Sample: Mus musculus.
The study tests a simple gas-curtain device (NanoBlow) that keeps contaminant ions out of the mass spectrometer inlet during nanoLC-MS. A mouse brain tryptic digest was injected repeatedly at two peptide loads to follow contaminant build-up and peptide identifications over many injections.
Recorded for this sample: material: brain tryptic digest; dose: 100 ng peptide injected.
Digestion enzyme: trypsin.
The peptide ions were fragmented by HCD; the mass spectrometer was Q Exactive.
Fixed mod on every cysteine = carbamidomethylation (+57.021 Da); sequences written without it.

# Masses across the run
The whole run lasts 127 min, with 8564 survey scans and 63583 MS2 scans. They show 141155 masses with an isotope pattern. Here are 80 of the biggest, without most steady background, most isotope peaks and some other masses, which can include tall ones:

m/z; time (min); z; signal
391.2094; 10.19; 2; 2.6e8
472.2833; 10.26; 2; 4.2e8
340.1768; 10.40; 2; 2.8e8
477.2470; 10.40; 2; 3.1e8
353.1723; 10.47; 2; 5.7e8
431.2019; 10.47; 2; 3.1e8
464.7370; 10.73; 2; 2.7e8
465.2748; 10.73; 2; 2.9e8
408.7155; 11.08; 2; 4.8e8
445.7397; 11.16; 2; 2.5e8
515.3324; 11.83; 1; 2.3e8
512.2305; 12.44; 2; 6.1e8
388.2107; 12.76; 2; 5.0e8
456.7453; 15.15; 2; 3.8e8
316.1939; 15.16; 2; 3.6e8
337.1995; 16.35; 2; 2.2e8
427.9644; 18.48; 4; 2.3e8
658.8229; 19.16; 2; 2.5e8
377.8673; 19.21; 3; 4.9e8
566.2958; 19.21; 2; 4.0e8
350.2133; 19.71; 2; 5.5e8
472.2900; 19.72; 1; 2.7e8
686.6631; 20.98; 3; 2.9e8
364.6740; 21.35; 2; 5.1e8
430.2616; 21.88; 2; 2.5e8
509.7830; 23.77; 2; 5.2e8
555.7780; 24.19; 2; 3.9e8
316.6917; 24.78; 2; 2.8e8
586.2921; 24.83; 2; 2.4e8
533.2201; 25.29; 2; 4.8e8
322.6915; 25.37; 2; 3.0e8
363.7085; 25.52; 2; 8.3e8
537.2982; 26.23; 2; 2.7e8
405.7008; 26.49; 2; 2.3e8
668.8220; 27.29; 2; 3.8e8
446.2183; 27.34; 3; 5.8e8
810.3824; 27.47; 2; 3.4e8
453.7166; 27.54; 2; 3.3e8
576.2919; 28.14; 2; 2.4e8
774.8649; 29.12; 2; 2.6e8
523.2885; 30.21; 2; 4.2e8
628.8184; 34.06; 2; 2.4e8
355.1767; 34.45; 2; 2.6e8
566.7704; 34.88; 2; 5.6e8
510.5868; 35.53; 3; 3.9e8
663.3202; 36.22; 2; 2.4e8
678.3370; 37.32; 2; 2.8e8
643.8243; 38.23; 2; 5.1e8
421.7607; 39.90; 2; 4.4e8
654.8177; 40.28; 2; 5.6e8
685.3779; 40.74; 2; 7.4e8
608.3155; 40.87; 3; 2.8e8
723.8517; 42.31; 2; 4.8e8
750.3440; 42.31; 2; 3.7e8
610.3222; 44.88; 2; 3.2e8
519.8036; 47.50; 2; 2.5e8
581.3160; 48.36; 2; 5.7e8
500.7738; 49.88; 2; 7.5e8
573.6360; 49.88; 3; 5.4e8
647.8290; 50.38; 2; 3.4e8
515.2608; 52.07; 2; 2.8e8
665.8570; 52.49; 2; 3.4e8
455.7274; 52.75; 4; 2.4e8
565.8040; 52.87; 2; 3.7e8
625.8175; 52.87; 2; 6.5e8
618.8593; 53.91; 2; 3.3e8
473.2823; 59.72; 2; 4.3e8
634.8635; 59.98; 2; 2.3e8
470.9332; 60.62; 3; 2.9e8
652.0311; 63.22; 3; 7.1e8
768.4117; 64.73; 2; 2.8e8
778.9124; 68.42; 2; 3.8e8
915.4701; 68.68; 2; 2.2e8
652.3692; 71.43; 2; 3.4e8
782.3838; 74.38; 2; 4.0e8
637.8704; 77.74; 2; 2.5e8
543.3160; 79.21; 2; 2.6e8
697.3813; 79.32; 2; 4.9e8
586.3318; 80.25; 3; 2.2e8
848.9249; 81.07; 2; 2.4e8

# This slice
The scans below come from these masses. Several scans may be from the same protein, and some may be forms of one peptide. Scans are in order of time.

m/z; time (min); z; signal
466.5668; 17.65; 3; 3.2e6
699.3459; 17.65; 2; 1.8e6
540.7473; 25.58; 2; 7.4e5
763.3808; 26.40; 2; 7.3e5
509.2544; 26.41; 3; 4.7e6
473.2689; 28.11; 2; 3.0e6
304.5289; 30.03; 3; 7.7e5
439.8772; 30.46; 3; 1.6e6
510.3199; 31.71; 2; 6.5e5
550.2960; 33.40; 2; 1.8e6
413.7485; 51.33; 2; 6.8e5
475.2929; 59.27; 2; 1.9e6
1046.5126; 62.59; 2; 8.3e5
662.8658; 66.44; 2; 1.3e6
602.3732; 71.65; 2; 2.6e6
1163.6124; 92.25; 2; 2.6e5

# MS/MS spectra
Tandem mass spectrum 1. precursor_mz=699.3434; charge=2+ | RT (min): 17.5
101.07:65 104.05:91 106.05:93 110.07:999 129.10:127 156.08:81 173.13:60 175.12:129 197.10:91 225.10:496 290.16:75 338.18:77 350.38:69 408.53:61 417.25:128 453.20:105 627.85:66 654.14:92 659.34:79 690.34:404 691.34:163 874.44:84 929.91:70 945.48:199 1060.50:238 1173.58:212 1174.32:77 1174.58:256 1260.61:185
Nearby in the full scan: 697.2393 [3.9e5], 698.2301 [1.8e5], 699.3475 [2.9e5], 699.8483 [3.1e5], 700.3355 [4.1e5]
Best candidate: HSLDASQGTATGPR
ID confidence: 0.99
Peak labels: 110.07 = imm(H), 225.10 = b2+, 690.34 = p-H2O++, 1174.58 = y12+ M+1, 1060.50 = y11+, 1173.58 = y12+, 945.48 = y10+, 1260.61 = y13+, 175.12 = y1+, 453.20 = b4+, 197.10 = a2+, 874.44 = y9+, 659.34 = y7+, 338.18 = b3+, 101.07 = imm(Q)

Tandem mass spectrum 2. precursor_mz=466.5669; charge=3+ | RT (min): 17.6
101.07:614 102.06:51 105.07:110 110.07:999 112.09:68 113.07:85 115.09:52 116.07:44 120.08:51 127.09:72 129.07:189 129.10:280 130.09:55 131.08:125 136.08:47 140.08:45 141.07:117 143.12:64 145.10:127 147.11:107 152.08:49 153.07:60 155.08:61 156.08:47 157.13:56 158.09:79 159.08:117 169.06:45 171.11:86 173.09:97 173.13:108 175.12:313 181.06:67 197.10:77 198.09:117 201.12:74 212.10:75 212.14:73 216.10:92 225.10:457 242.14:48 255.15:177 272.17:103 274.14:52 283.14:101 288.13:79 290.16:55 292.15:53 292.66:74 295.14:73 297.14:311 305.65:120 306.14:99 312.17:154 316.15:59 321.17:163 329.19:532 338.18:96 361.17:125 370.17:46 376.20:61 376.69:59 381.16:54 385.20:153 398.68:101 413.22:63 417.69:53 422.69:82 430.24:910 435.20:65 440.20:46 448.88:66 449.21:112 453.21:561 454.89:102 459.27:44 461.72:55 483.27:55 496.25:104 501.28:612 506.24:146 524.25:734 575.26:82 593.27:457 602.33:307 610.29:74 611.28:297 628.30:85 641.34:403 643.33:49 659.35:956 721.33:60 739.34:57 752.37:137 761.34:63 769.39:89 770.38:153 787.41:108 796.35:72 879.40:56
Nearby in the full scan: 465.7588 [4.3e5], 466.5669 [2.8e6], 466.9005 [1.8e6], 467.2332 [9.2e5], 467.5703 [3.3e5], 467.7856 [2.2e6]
Same neutral mass as scan 1, in a different charge state and at about the same time. The peaks in common include that scan's b2+, b3+, b4+, y1+ and y7+.
Best candidate: HSLDASQGTATGPR
ID confidence: 0.99
Peak labels: 110.07 = imm(H), 659.35 = y7+, 430.24 = y4+, 524.25 = b5+, 101.07 = imm(Q), 501.28 = y5+, 453.21 = b4+, 329.19 = y3+, 225.10 = b2+, 593.27 = b6-H2O+, 641.34 = y7-H2O+, 175.12 = y1+, 297.14 = b6-H2O++, 602.33 = y6+, 611.28 = b6+, 255.15 = y2-NH3+, 321.17 = y7-H2O++, 312.17 = y3-NH3+, 385.20 = y8-H2O++, 770.38 = y8-NH3+, 506.24 = b5-H2O+, 145.10 = internal TA-CO, 131.08 = internal AS-CO, 361.17 = b7-H2O++, 141.07 = internal AS-H2O, 159.08 = internal AS, 198.09 = internal SQ-H2O, 173.13 = internal SL-CO, 787.41 = y8+, 496.25 = a5+, 272.17 = y2+, 398.68 = b8++, 306.14 = b6++, 173.09 = internal TA, 338.18 = b3+, 216.10 = internal SQ, 769.39 = y8-H2O+, 158.09 = y1-NH3+, 197.10 = a2+, 201.12 = internal SL, 292.66 = y6-H2O++, 796.35 = b8+, 127.09 = internal GP-CO, 112.09 = imm(R-NH3), 435.20 = b4-H2O+, 413.22 = y4-NH3+, 155.08 = internal GP, 721.33 = b7-H2O+, 316.15 = internal SLD, 739.34 = b7+, 879.40 = b9-H2O+, 483.27 = y5-H2O+, 242.14 = y5-H2O++, 440.20 = b9-H2O++, 370.17 = b7++

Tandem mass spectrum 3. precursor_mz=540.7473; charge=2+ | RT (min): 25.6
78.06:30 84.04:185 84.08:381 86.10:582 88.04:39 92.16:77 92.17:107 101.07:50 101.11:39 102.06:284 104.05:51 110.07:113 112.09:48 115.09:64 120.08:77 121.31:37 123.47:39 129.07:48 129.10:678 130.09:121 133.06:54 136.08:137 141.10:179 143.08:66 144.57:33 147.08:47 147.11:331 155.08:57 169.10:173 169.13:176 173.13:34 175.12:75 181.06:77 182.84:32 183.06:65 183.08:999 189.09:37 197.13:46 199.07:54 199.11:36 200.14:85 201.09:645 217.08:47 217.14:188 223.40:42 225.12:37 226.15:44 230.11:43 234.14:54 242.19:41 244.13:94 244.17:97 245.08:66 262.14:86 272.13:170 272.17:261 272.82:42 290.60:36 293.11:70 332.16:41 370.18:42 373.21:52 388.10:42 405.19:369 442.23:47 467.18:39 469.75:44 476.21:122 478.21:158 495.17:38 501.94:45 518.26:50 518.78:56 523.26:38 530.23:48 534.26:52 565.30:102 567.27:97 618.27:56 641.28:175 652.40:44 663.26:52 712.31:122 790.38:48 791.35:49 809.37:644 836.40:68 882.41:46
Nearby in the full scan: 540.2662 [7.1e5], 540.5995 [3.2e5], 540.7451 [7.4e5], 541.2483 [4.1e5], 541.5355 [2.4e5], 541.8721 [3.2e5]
Best candidate: (+42.01)-SAAPAYSEDK
ID confidence: 0.99
Peak labels: 183.08 = b2-H2O+, 129.10 = y1-H2O+, 201.09 = b2+, 809.37 = y7+, 84.08 = imm(K-NH3), 405.19 = y7++, 147.11 = y1+, 102.06 = a1+, 84.04 = imm(E-H2O), 141.10 = internal AP-CO, 641.28 = y5+, 169.10 = internal AP, 272.13 = b3+, 478.21 = y4+, 136.08 = imm(Y), 712.31 = y6+, 130.09 = y1-NH3+, 244.13 = a3+, 262.14 = y2+, 143.08 = internal AA, 245.08 = internal ED, 115.09 = internal AA-CO, 199.07 = internal SE-H2O, 663.26 = internal PAYSED, 791.35 = y7-H2O+, 217.08 = internal SE, 332.16 = internal PAY, 88.04 = imm(D), 101.11 = imm(K), 495.17 = internal YSED, 189.09 = internal SE-CO

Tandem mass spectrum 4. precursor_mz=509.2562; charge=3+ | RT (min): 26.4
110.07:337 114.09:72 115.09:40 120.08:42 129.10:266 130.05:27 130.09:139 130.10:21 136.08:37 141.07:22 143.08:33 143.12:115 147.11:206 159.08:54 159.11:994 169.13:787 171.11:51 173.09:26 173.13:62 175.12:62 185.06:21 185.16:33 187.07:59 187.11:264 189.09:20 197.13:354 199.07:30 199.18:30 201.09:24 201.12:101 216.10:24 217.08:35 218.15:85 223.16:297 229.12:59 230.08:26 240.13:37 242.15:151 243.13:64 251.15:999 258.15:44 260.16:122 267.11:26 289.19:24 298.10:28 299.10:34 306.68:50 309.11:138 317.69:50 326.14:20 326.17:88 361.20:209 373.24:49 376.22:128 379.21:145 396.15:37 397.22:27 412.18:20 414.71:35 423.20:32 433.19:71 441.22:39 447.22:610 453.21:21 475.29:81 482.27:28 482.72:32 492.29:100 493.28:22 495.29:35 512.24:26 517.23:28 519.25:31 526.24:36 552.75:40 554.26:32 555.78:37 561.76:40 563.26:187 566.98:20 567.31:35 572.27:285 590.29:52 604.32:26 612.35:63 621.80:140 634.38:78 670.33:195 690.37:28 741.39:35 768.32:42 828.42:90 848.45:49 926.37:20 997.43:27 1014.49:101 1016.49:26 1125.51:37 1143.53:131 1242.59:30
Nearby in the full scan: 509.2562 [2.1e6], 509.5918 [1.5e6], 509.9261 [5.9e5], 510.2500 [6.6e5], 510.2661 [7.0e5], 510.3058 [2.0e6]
Best candidate: SVPVEGESEHVSAAK
ID confidence: 0.99
Peak labels: 159.11 = a2+, 447.22 = y13+++, 110.07 = imm(H), 572.27 = y11++, 129.10 = y1-H2O+, 187.11 = b2+, 147.11 = y1+, 670.33 = y13++, 563.26 = y11-H2O++, 621.80 = y12++, 130.09 = y1-NH3+, 1143.53 = y11+, 376.22 = y4+, 1014.49 = y10+, 201.12 = y2-NH3+, 828.42 = y8+, 326.17 = internal PVE, 218.15 = y2+, 475.29 = y5+, 612.35 = y6+, 306.68 = y6++, 258.15 = internal VSA, 240.13 = internal VSA-H2O, 1125.51 = y11-H2O+, 526.24 = b10++, 741.39 = y7+, 414.71 = y8++, 1242.59 = y12+, 517.23 = b10-H2O++, 512.24 = internal PVEGE, 289.19 = y3+, 453.21 = internal SEHV

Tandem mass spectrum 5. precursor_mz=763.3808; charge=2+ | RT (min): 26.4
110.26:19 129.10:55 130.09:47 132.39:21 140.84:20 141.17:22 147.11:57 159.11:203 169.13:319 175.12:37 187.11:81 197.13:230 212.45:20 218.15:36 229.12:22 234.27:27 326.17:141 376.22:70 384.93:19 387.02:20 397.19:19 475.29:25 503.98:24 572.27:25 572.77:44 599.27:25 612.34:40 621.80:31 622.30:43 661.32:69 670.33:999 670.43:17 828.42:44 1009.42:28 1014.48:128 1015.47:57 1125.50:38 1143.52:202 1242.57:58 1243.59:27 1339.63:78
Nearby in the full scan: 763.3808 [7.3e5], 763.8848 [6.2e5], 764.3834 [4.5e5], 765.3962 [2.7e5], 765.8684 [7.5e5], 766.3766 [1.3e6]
The same neutral mass as scan 4, in a different charge state and at about the same time. Shared peaks include scan 4's y5+, y6+, y8+, y10+, y11+, y11++, y12++ and y13++.
Best candidate: SVPVEGESEHVSAAK
ID confidence: 0.99
Peak labels: 670.33 = y13++, 169.13 = internal VP-CO, 197.13 = internal VP, 159.11 = a2+, 1143.52 = y11+, 326.17 = internal PVE, 1014.48 = y10+, 187.11 = b2+, 1339.63 = y13+, 376.22 = y4+, 661.32 = y13-H2O++, 147.11 = y1+, 129.10 = y1-H2O+, 130.09 = y1-NH3+, 828.42 = y8+, 612.34 = y6+, 218.15 = y2+, 621.80 = y12++, 599.27 = internal PVEGES, 572.27 = y11++, 475.29 = y5+, 229.12 = internal VE

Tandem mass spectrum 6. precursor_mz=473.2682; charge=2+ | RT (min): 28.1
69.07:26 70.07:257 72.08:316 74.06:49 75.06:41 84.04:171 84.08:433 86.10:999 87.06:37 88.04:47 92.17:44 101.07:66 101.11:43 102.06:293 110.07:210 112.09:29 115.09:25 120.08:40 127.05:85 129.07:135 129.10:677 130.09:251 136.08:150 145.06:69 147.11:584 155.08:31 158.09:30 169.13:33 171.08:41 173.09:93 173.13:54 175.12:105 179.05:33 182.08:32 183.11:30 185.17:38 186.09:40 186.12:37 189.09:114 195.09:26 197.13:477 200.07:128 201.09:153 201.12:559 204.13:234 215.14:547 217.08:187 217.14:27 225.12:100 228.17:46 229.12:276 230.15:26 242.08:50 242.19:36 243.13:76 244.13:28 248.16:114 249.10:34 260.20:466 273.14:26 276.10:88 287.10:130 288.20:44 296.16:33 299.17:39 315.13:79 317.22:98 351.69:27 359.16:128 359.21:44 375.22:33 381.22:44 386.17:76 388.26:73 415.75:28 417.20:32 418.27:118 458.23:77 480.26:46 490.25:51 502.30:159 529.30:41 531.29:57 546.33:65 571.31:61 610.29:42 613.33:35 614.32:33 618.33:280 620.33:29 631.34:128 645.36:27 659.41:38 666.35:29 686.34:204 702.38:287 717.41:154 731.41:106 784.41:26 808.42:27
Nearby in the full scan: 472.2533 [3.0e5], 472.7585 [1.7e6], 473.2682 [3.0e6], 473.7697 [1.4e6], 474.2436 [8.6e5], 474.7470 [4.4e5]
Best candidate: DLVKDDIK
ID confidence: 0.99
Peak labels: 86.10 = imm(L/I), 129.10 = y1-H2O+, 147.11 = y1+, 201.12 = a2+, 260.20 = y2+, 84.08 = imm(K-NH3), 72.08 = imm(V), 229.12 = b2+, 130.09 = y1-NH3+, 686.34 = b6+, 717.41 = y6+, 359.16 = internal KDD, 458.23 = internal VKDD, 571.31 = b5+, 490.25 = y4+, 88.04 = a1+, 359.21 = y6++, 101.11 = imm(K), 242.19 = y2-H2O+, 375.22 = y3+, 415.75 = y7++

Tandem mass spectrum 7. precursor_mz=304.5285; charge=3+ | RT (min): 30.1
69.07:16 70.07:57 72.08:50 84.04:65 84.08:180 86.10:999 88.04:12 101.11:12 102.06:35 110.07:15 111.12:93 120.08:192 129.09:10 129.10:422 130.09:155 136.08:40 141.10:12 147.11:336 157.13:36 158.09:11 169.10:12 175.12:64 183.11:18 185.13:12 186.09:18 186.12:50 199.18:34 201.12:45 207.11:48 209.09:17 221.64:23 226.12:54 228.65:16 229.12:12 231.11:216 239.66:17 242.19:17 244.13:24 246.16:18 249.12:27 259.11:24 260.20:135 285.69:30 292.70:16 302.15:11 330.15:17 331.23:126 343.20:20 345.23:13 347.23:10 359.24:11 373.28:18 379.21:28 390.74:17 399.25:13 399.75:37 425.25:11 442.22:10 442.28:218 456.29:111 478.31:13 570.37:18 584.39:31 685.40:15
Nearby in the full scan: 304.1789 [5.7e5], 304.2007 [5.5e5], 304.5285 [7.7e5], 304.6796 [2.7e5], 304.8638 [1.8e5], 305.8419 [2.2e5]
Best candidate: LLDKPGLR
ID confidence: 0.99
Peak labels: 86.10 = imm(L/I), 442.28 = y4+, 84.08 = imm(K-NH3), 175.12 = y1+, 70.07 = imm(P), 399.75 = y7++, 199.18 = a2+, 285.69 = y5++, 221.64 = y4++, 343.20 = y6++, 570.37 = y5+, 390.74 = y7-H2O++, 685.40 = y6+, 345.23 = y3+, 101.11 = imm(K), 88.04 = imm(D), 158.09 = y1-NH3+, 425.25 = y4-NH3+

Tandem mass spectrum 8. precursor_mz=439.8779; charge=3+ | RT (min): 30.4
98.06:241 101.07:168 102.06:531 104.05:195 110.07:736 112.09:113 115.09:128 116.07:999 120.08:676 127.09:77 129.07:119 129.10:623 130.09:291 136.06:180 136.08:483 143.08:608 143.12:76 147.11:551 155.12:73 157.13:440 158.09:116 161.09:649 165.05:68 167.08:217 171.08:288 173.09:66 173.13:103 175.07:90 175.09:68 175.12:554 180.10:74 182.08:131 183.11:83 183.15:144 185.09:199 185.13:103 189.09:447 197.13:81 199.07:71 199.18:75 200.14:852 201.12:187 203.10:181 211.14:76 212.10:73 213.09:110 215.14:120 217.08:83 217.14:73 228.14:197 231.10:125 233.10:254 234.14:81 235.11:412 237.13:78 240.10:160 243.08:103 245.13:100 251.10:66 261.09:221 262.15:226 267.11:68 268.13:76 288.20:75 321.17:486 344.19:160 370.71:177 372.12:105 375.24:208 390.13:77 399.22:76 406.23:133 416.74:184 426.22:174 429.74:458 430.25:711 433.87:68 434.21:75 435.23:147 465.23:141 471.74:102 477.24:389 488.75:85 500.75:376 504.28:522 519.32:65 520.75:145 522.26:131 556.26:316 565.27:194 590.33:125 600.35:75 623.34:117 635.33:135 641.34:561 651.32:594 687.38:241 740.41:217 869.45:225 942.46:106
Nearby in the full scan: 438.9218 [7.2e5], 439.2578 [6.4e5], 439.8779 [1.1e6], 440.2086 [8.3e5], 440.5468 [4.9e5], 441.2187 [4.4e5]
Best candidate: STEMEVHELSR
ID confidence: 0.99
Peak labels: 110.07 = imm(H), 161.09 = a2+, 641.34 = y5+, 175.12 = y1+, 102.06 = imm(E), 504.28 = y4+, 321.17 = y5++, 189.09 = b2+, 500.75 = y8++, 556.26 = y9-H2O++, 171.08 = b2-H2O+, 262.15 = y2+, 869.45 = y7+, 740.41 = y6+, 375.24 = y3+, 104.05 = imm(M), 565.27 = y9++, 370.71 = y6++, 426.22 = y7-H2O++, 435.23 = y7++, 158.09 = y1-NH3+, 112.09 = imm(R-NH3), 372.12 = internal EME-H2O, 245.13 = y2-NH3+, 390.13 = internal EME, 434.21 = p-H2O+++ M+1, 433.87 = p-H2O+++

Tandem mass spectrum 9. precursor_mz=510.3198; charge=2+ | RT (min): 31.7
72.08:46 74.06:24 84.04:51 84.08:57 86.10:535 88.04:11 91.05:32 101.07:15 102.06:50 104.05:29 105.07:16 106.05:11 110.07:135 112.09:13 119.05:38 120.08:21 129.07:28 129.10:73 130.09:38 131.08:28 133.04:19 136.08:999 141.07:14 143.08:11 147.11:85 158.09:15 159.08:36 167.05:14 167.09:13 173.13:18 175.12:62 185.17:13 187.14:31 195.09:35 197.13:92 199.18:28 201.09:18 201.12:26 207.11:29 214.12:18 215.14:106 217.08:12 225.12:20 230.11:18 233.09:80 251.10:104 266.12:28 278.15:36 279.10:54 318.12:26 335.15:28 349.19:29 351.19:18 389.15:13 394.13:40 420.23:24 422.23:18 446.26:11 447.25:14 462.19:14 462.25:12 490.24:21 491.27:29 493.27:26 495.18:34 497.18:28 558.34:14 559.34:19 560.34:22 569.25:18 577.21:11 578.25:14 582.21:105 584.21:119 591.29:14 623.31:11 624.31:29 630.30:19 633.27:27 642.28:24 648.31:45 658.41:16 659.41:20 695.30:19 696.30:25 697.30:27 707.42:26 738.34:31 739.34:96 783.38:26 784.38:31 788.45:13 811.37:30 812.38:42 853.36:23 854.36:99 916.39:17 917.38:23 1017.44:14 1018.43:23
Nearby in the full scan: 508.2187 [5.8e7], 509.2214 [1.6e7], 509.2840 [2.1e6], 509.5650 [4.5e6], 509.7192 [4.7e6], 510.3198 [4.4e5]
Best candidate: KALPQPLPR
ID confidence: 0.35
Peak labels: 86.10 = imm(L/I), 197.13 = b4-NH3++, 175.12 = y1+, 84.08 = imm(K-NH3), 84.04 = imm(Q-NH3), 707.42 = y6+, 158.09 = y1-NH3+, 101.07 = imm(Q), 112.09 = imm(R-NH3)

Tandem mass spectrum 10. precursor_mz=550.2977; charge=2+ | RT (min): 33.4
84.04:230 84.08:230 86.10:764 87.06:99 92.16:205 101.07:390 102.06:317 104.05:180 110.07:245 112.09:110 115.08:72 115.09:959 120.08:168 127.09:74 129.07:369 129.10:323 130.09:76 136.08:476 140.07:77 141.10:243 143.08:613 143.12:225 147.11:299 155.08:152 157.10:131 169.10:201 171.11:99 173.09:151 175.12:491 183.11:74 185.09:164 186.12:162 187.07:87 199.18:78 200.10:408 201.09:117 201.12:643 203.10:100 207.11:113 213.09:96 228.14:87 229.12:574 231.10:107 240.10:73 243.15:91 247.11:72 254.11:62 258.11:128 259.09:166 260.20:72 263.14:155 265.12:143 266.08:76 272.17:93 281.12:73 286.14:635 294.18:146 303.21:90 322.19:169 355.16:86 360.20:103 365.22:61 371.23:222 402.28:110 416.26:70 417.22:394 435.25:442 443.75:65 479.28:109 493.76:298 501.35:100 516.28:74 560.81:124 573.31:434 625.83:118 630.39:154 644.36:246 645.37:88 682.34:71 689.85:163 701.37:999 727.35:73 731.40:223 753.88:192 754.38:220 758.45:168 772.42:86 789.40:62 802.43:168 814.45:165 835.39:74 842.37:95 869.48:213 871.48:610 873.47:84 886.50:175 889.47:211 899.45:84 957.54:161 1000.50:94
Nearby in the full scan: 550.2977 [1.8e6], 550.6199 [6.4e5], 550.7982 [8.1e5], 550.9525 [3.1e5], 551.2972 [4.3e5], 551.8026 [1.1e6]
Best candidate: VEGLGAGVGGAGR
ID confidence: 0.99
Peak labels: 701.37 = y9+, 86.10 = imm(L/I), 201.12 = a2+, 286.14 = b3+, 871.48 = y11+, 229.12 = b2+, 175.12 = y1+, 573.31 = y7+, 417.22 = y5+, 102.06 = imm(E), 644.36 = y8+, 84.04 = imm(E-H2O), 814.45 = y10+, 112.09 = imm(R-NH3), 360.20 = y4+, 228.14 = internal GLG, 516.28 = y6+

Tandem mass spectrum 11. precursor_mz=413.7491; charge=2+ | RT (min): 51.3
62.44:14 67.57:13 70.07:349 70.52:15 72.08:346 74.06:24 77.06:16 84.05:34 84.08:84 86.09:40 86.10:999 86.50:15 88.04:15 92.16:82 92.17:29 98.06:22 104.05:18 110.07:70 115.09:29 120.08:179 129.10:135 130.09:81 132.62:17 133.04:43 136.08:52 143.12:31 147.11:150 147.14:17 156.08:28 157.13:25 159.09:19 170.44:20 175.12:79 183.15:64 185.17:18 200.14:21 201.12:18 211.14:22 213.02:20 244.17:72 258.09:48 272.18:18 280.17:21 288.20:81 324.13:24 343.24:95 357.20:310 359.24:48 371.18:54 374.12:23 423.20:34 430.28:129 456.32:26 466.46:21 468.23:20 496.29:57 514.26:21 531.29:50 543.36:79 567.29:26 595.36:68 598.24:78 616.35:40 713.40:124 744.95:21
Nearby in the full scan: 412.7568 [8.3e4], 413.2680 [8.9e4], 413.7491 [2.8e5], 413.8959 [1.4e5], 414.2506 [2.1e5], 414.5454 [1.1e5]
Best candidate: LPCLPVK
ID confidence: 0.98
Peak labels: 86.10 = imm(L/I), 70.07 = imm(P), 72.08 = imm(V), 357.20 = y6++, 147.11 = y1+, 129.10 = y1-H2O+, 713.40 = y6+, 343.24 = y3+, 84.08 = imm(K-NH3), 130.09 = y1-NH3+, 183.15 = a2+, 371.18 = b3+, 258.09 = internal PC, 133.04 = imm(C(cam)), 616.35 = y5+, 456.32 = y4+, 211.14 = b2+, 468.23 = internal PCLP
Apparently also in the isolation window: HMNSAGVLAALR (3+, m/z 413.89): 175.12 = y1+, 288.20 = y2+, 359.24 = y3+, 430.28 = y4+, 543.36 = y5+, 598.24 = b6+

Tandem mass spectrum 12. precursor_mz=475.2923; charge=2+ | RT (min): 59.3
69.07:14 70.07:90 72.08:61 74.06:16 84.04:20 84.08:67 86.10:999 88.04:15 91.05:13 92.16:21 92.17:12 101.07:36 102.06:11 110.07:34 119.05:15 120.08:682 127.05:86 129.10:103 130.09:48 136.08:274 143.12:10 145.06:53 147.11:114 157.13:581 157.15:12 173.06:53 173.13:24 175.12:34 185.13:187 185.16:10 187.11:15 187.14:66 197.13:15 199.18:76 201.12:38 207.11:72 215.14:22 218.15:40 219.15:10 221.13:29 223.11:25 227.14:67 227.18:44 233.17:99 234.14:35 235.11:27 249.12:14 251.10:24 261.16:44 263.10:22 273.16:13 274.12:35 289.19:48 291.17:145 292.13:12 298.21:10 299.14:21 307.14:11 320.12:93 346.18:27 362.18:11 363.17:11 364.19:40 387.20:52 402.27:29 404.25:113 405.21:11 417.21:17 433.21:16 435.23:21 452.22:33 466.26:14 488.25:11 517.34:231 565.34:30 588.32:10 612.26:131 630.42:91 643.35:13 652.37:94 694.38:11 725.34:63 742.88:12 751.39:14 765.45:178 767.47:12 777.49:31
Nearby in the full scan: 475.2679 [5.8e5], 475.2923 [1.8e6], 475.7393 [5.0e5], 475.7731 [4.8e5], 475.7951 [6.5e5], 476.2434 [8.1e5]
Best candidate: AILSYLAAK
ID confidence: 0.99
Peak labels: 86.10 = imm(L/I), 157.13 = a2+, 136.08 = imm(Y), 185.13 = b2+, 765.45 = y7+, 147.11 = y1+, 129.10 = y1-H2O+, 652.37 = y6+, 199.18 = internal IL-CO, 84.08 = imm(K-NH3), 130.09 = y1-NH3+, 289.19 = y3+, 227.18 = internal IL, 218.15 = y2+, 364.19 = internal LSY, 201.12 = y2-NH3+, 565.34 = y5+, 402.27 = y4+, 346.18 = internal LSY-H2O, 223.11 = internal SY-CO, 251.10 = internal SY, 435.23 = internal SYLA, 298.21 = b3+

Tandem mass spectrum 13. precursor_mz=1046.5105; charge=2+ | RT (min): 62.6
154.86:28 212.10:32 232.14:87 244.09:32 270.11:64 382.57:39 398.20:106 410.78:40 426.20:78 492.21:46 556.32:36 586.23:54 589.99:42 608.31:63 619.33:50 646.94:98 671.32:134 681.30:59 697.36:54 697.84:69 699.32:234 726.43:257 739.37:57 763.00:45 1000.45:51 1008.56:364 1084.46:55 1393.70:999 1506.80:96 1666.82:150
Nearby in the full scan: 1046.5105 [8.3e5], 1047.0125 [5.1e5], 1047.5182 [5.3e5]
Best candidate: GPDGVCIPCQPGQPGQLVGR
ID confidence: 0.90
Peak labels: 1393.70 = y13+, 1008.56 = y10+, 726.43 = y7+, 699.32 = b7+, 1666.82 = y15+, 671.32 = a7+, 398.20 = a5+, 1506.80 = y14+, 232.14 = y2+, 426.20 = b5+, 270.11 = b3+, 681.30 = b7-H2O+, 1084.46 = b10+, 697.36 = y13++, 586.23 = b6+

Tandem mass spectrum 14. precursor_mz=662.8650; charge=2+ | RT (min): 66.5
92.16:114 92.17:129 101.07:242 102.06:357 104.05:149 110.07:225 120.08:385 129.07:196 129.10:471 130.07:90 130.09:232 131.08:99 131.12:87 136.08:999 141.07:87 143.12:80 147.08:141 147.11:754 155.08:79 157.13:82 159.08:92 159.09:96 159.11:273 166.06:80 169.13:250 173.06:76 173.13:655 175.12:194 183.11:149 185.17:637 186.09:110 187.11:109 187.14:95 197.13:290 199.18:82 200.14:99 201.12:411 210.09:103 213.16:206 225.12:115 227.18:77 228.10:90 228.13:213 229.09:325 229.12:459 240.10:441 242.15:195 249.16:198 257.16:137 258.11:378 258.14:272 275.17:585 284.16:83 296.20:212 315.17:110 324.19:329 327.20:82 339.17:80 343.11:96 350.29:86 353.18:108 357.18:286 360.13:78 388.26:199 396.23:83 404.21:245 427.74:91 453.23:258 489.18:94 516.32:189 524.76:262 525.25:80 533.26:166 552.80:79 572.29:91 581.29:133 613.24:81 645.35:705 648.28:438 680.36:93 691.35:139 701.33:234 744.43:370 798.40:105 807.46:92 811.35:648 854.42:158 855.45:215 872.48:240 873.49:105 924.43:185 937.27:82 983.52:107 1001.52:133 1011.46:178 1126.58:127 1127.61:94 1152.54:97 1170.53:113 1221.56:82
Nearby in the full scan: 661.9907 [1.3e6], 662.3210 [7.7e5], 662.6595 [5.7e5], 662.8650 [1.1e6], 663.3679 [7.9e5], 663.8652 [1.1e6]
Best candidate: (-17.03)-QLVEQVEQIQK
ID confidence: 0.99
Peak labels: 147.11 = y1+, 645.35 = y5+, 275.17 = y2+, 129.10 = y1-H2O+, 744.43 = y6+, 102.06 = imm(E), 324.19 = b3+, 197.13 = a2+, 357.18 = internal VEQ, 258.14 = y2-NH3+, 453.23 = b4+, 101.07 = imm(Q), 872.48 = y7+, 130.09 = y1-NH3+, 855.45 = y7-NH3+, 296.20 = a3+, 388.26 = y3+, 516.32 = y4+, 257.16 = y2-H2O+, 581.29 = b5+, 1001.52 = y8+, 225.12 = b2+, 983.52 = y8-H2O+, 680.36 = b6+, 427.74 = y7-H2O++, 339.17 = internal VEQ-H2O

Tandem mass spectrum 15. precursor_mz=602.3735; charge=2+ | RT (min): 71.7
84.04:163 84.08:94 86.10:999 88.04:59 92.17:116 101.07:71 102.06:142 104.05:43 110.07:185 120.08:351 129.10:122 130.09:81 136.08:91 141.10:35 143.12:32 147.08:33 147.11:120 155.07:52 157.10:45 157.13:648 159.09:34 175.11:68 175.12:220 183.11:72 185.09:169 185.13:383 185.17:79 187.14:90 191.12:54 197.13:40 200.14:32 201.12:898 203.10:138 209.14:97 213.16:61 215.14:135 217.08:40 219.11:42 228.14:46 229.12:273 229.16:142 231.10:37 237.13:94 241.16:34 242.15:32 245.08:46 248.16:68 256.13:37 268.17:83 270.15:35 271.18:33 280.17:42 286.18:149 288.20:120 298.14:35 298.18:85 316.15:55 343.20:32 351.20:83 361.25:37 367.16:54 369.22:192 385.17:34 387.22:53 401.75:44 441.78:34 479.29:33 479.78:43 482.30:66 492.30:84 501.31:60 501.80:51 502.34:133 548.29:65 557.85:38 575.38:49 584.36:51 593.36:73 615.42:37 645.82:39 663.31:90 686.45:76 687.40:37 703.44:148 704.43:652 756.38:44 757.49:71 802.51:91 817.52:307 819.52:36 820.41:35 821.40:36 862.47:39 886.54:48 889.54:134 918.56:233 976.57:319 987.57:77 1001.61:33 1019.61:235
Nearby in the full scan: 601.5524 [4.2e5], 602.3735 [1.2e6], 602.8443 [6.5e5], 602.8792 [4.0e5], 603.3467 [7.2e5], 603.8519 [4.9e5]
Best candidate: ALTTLTTTILR
ID confidence: 0.99
Peak labels: 86.10 = imm(L/I), 704.43 = y6+, 157.13 = a2+, 185.13 = b2+, 817.52 = y7+, 1019.61 = y9+, 918.56 = y8+, 175.12 = y1+, 369.22 = b4-H2O+, 185.09 = internal TT-H2O, 286.18 = b3+, 203.10 = internal TT, 215.14 = internal LT, 502.34 = y4+, 288.20 = y2+, 187.14 = internal LT-CO, 268.17 = b3-H2O+, 593.36 = p-H2O++, 175.11 = internal TT-CO, 482.30 = b5-H2O+, 501.31 = y9-H2O++, 387.22 = b4+, 501.80 = y9-NH3++, 197.13 = internal LT-H2O, 557.85 = y10-H2O++, 687.40 = y6-NH3+, 271.18 = y2-NH3+, 1001.61 = y9-H2O+

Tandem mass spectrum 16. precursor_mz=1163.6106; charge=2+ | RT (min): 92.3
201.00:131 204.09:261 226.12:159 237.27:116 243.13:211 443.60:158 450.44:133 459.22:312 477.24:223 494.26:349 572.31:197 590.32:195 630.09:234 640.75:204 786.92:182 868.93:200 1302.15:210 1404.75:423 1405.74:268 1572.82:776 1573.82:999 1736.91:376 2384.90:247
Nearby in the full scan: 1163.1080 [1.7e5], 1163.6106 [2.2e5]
Best candidate: LEPHIYAVADVAYHAMLQRK isolated at M+1
ID confidence: 0.50
Runners-up: LEPHIYAVADVAYHAMLQ(+0.98)RK - 0.10
Deamidation and a 13C precursor both add about 1 Da.
Peak labels for the first candidate: 1573.82 = y14+ M+1, 1572.82 = y14+, 477.24 = b4+, 243.13 = b2+, 572.31 = b5-H2O+, 590.32 = b5+, 786.92 = y14++

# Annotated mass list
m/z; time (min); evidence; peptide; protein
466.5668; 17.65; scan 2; HSLDASQGTATGPR; Pdhx
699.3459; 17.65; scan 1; HSLDASQGTATGPR; Pdhx
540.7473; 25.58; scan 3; (+42.01)-SAAPAYSEDK; Ap3b2
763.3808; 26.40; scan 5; SVPVEGESEHVSAAK; Uso1
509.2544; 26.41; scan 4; SVPVEGESEHVSAAK; Uso1
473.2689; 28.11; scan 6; DLVKDDIK; Pdhx
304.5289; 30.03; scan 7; LLDKPGLR; Akr1e2
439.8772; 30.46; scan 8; STEMEVHELSR; Phactr1
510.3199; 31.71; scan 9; KALPQPLPR (only a guess); Ado, if the peptide is right
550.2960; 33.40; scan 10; VEGLGAGVGGAGR; Shank3
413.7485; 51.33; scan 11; LPCLPVK; Phactr1
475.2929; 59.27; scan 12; AILSYLAAK; Gsta4
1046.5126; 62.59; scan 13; GPDGVCIPCQPGQPGQLVGR; Slc27a4
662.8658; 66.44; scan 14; (-17.03)-QLVEQVEQIQK; Tmed9
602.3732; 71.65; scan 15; ALTTLTTTILR; Cd81
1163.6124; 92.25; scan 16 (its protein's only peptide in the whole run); LEPHIYAVADVAYHAMLQRK isolated at M+1 (only a guess); Myo9a, if the peptide is right (rests on one peptide)

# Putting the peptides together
- Scans 1, 2 and 6: 2 peptides of Pyruvate dehydrogenase protein X component, mitochondrial (Pdhx, Q8BKZ9). These scans cover residues 195-208 and 318-325 of its 501 residues.
- Scans 8 and 11: 2 peptides of Phosphatase and actin regulator 1 (Phactr1, Q2M3X8). These scans cover residues 229-235 and 562-572 of its 580 residues.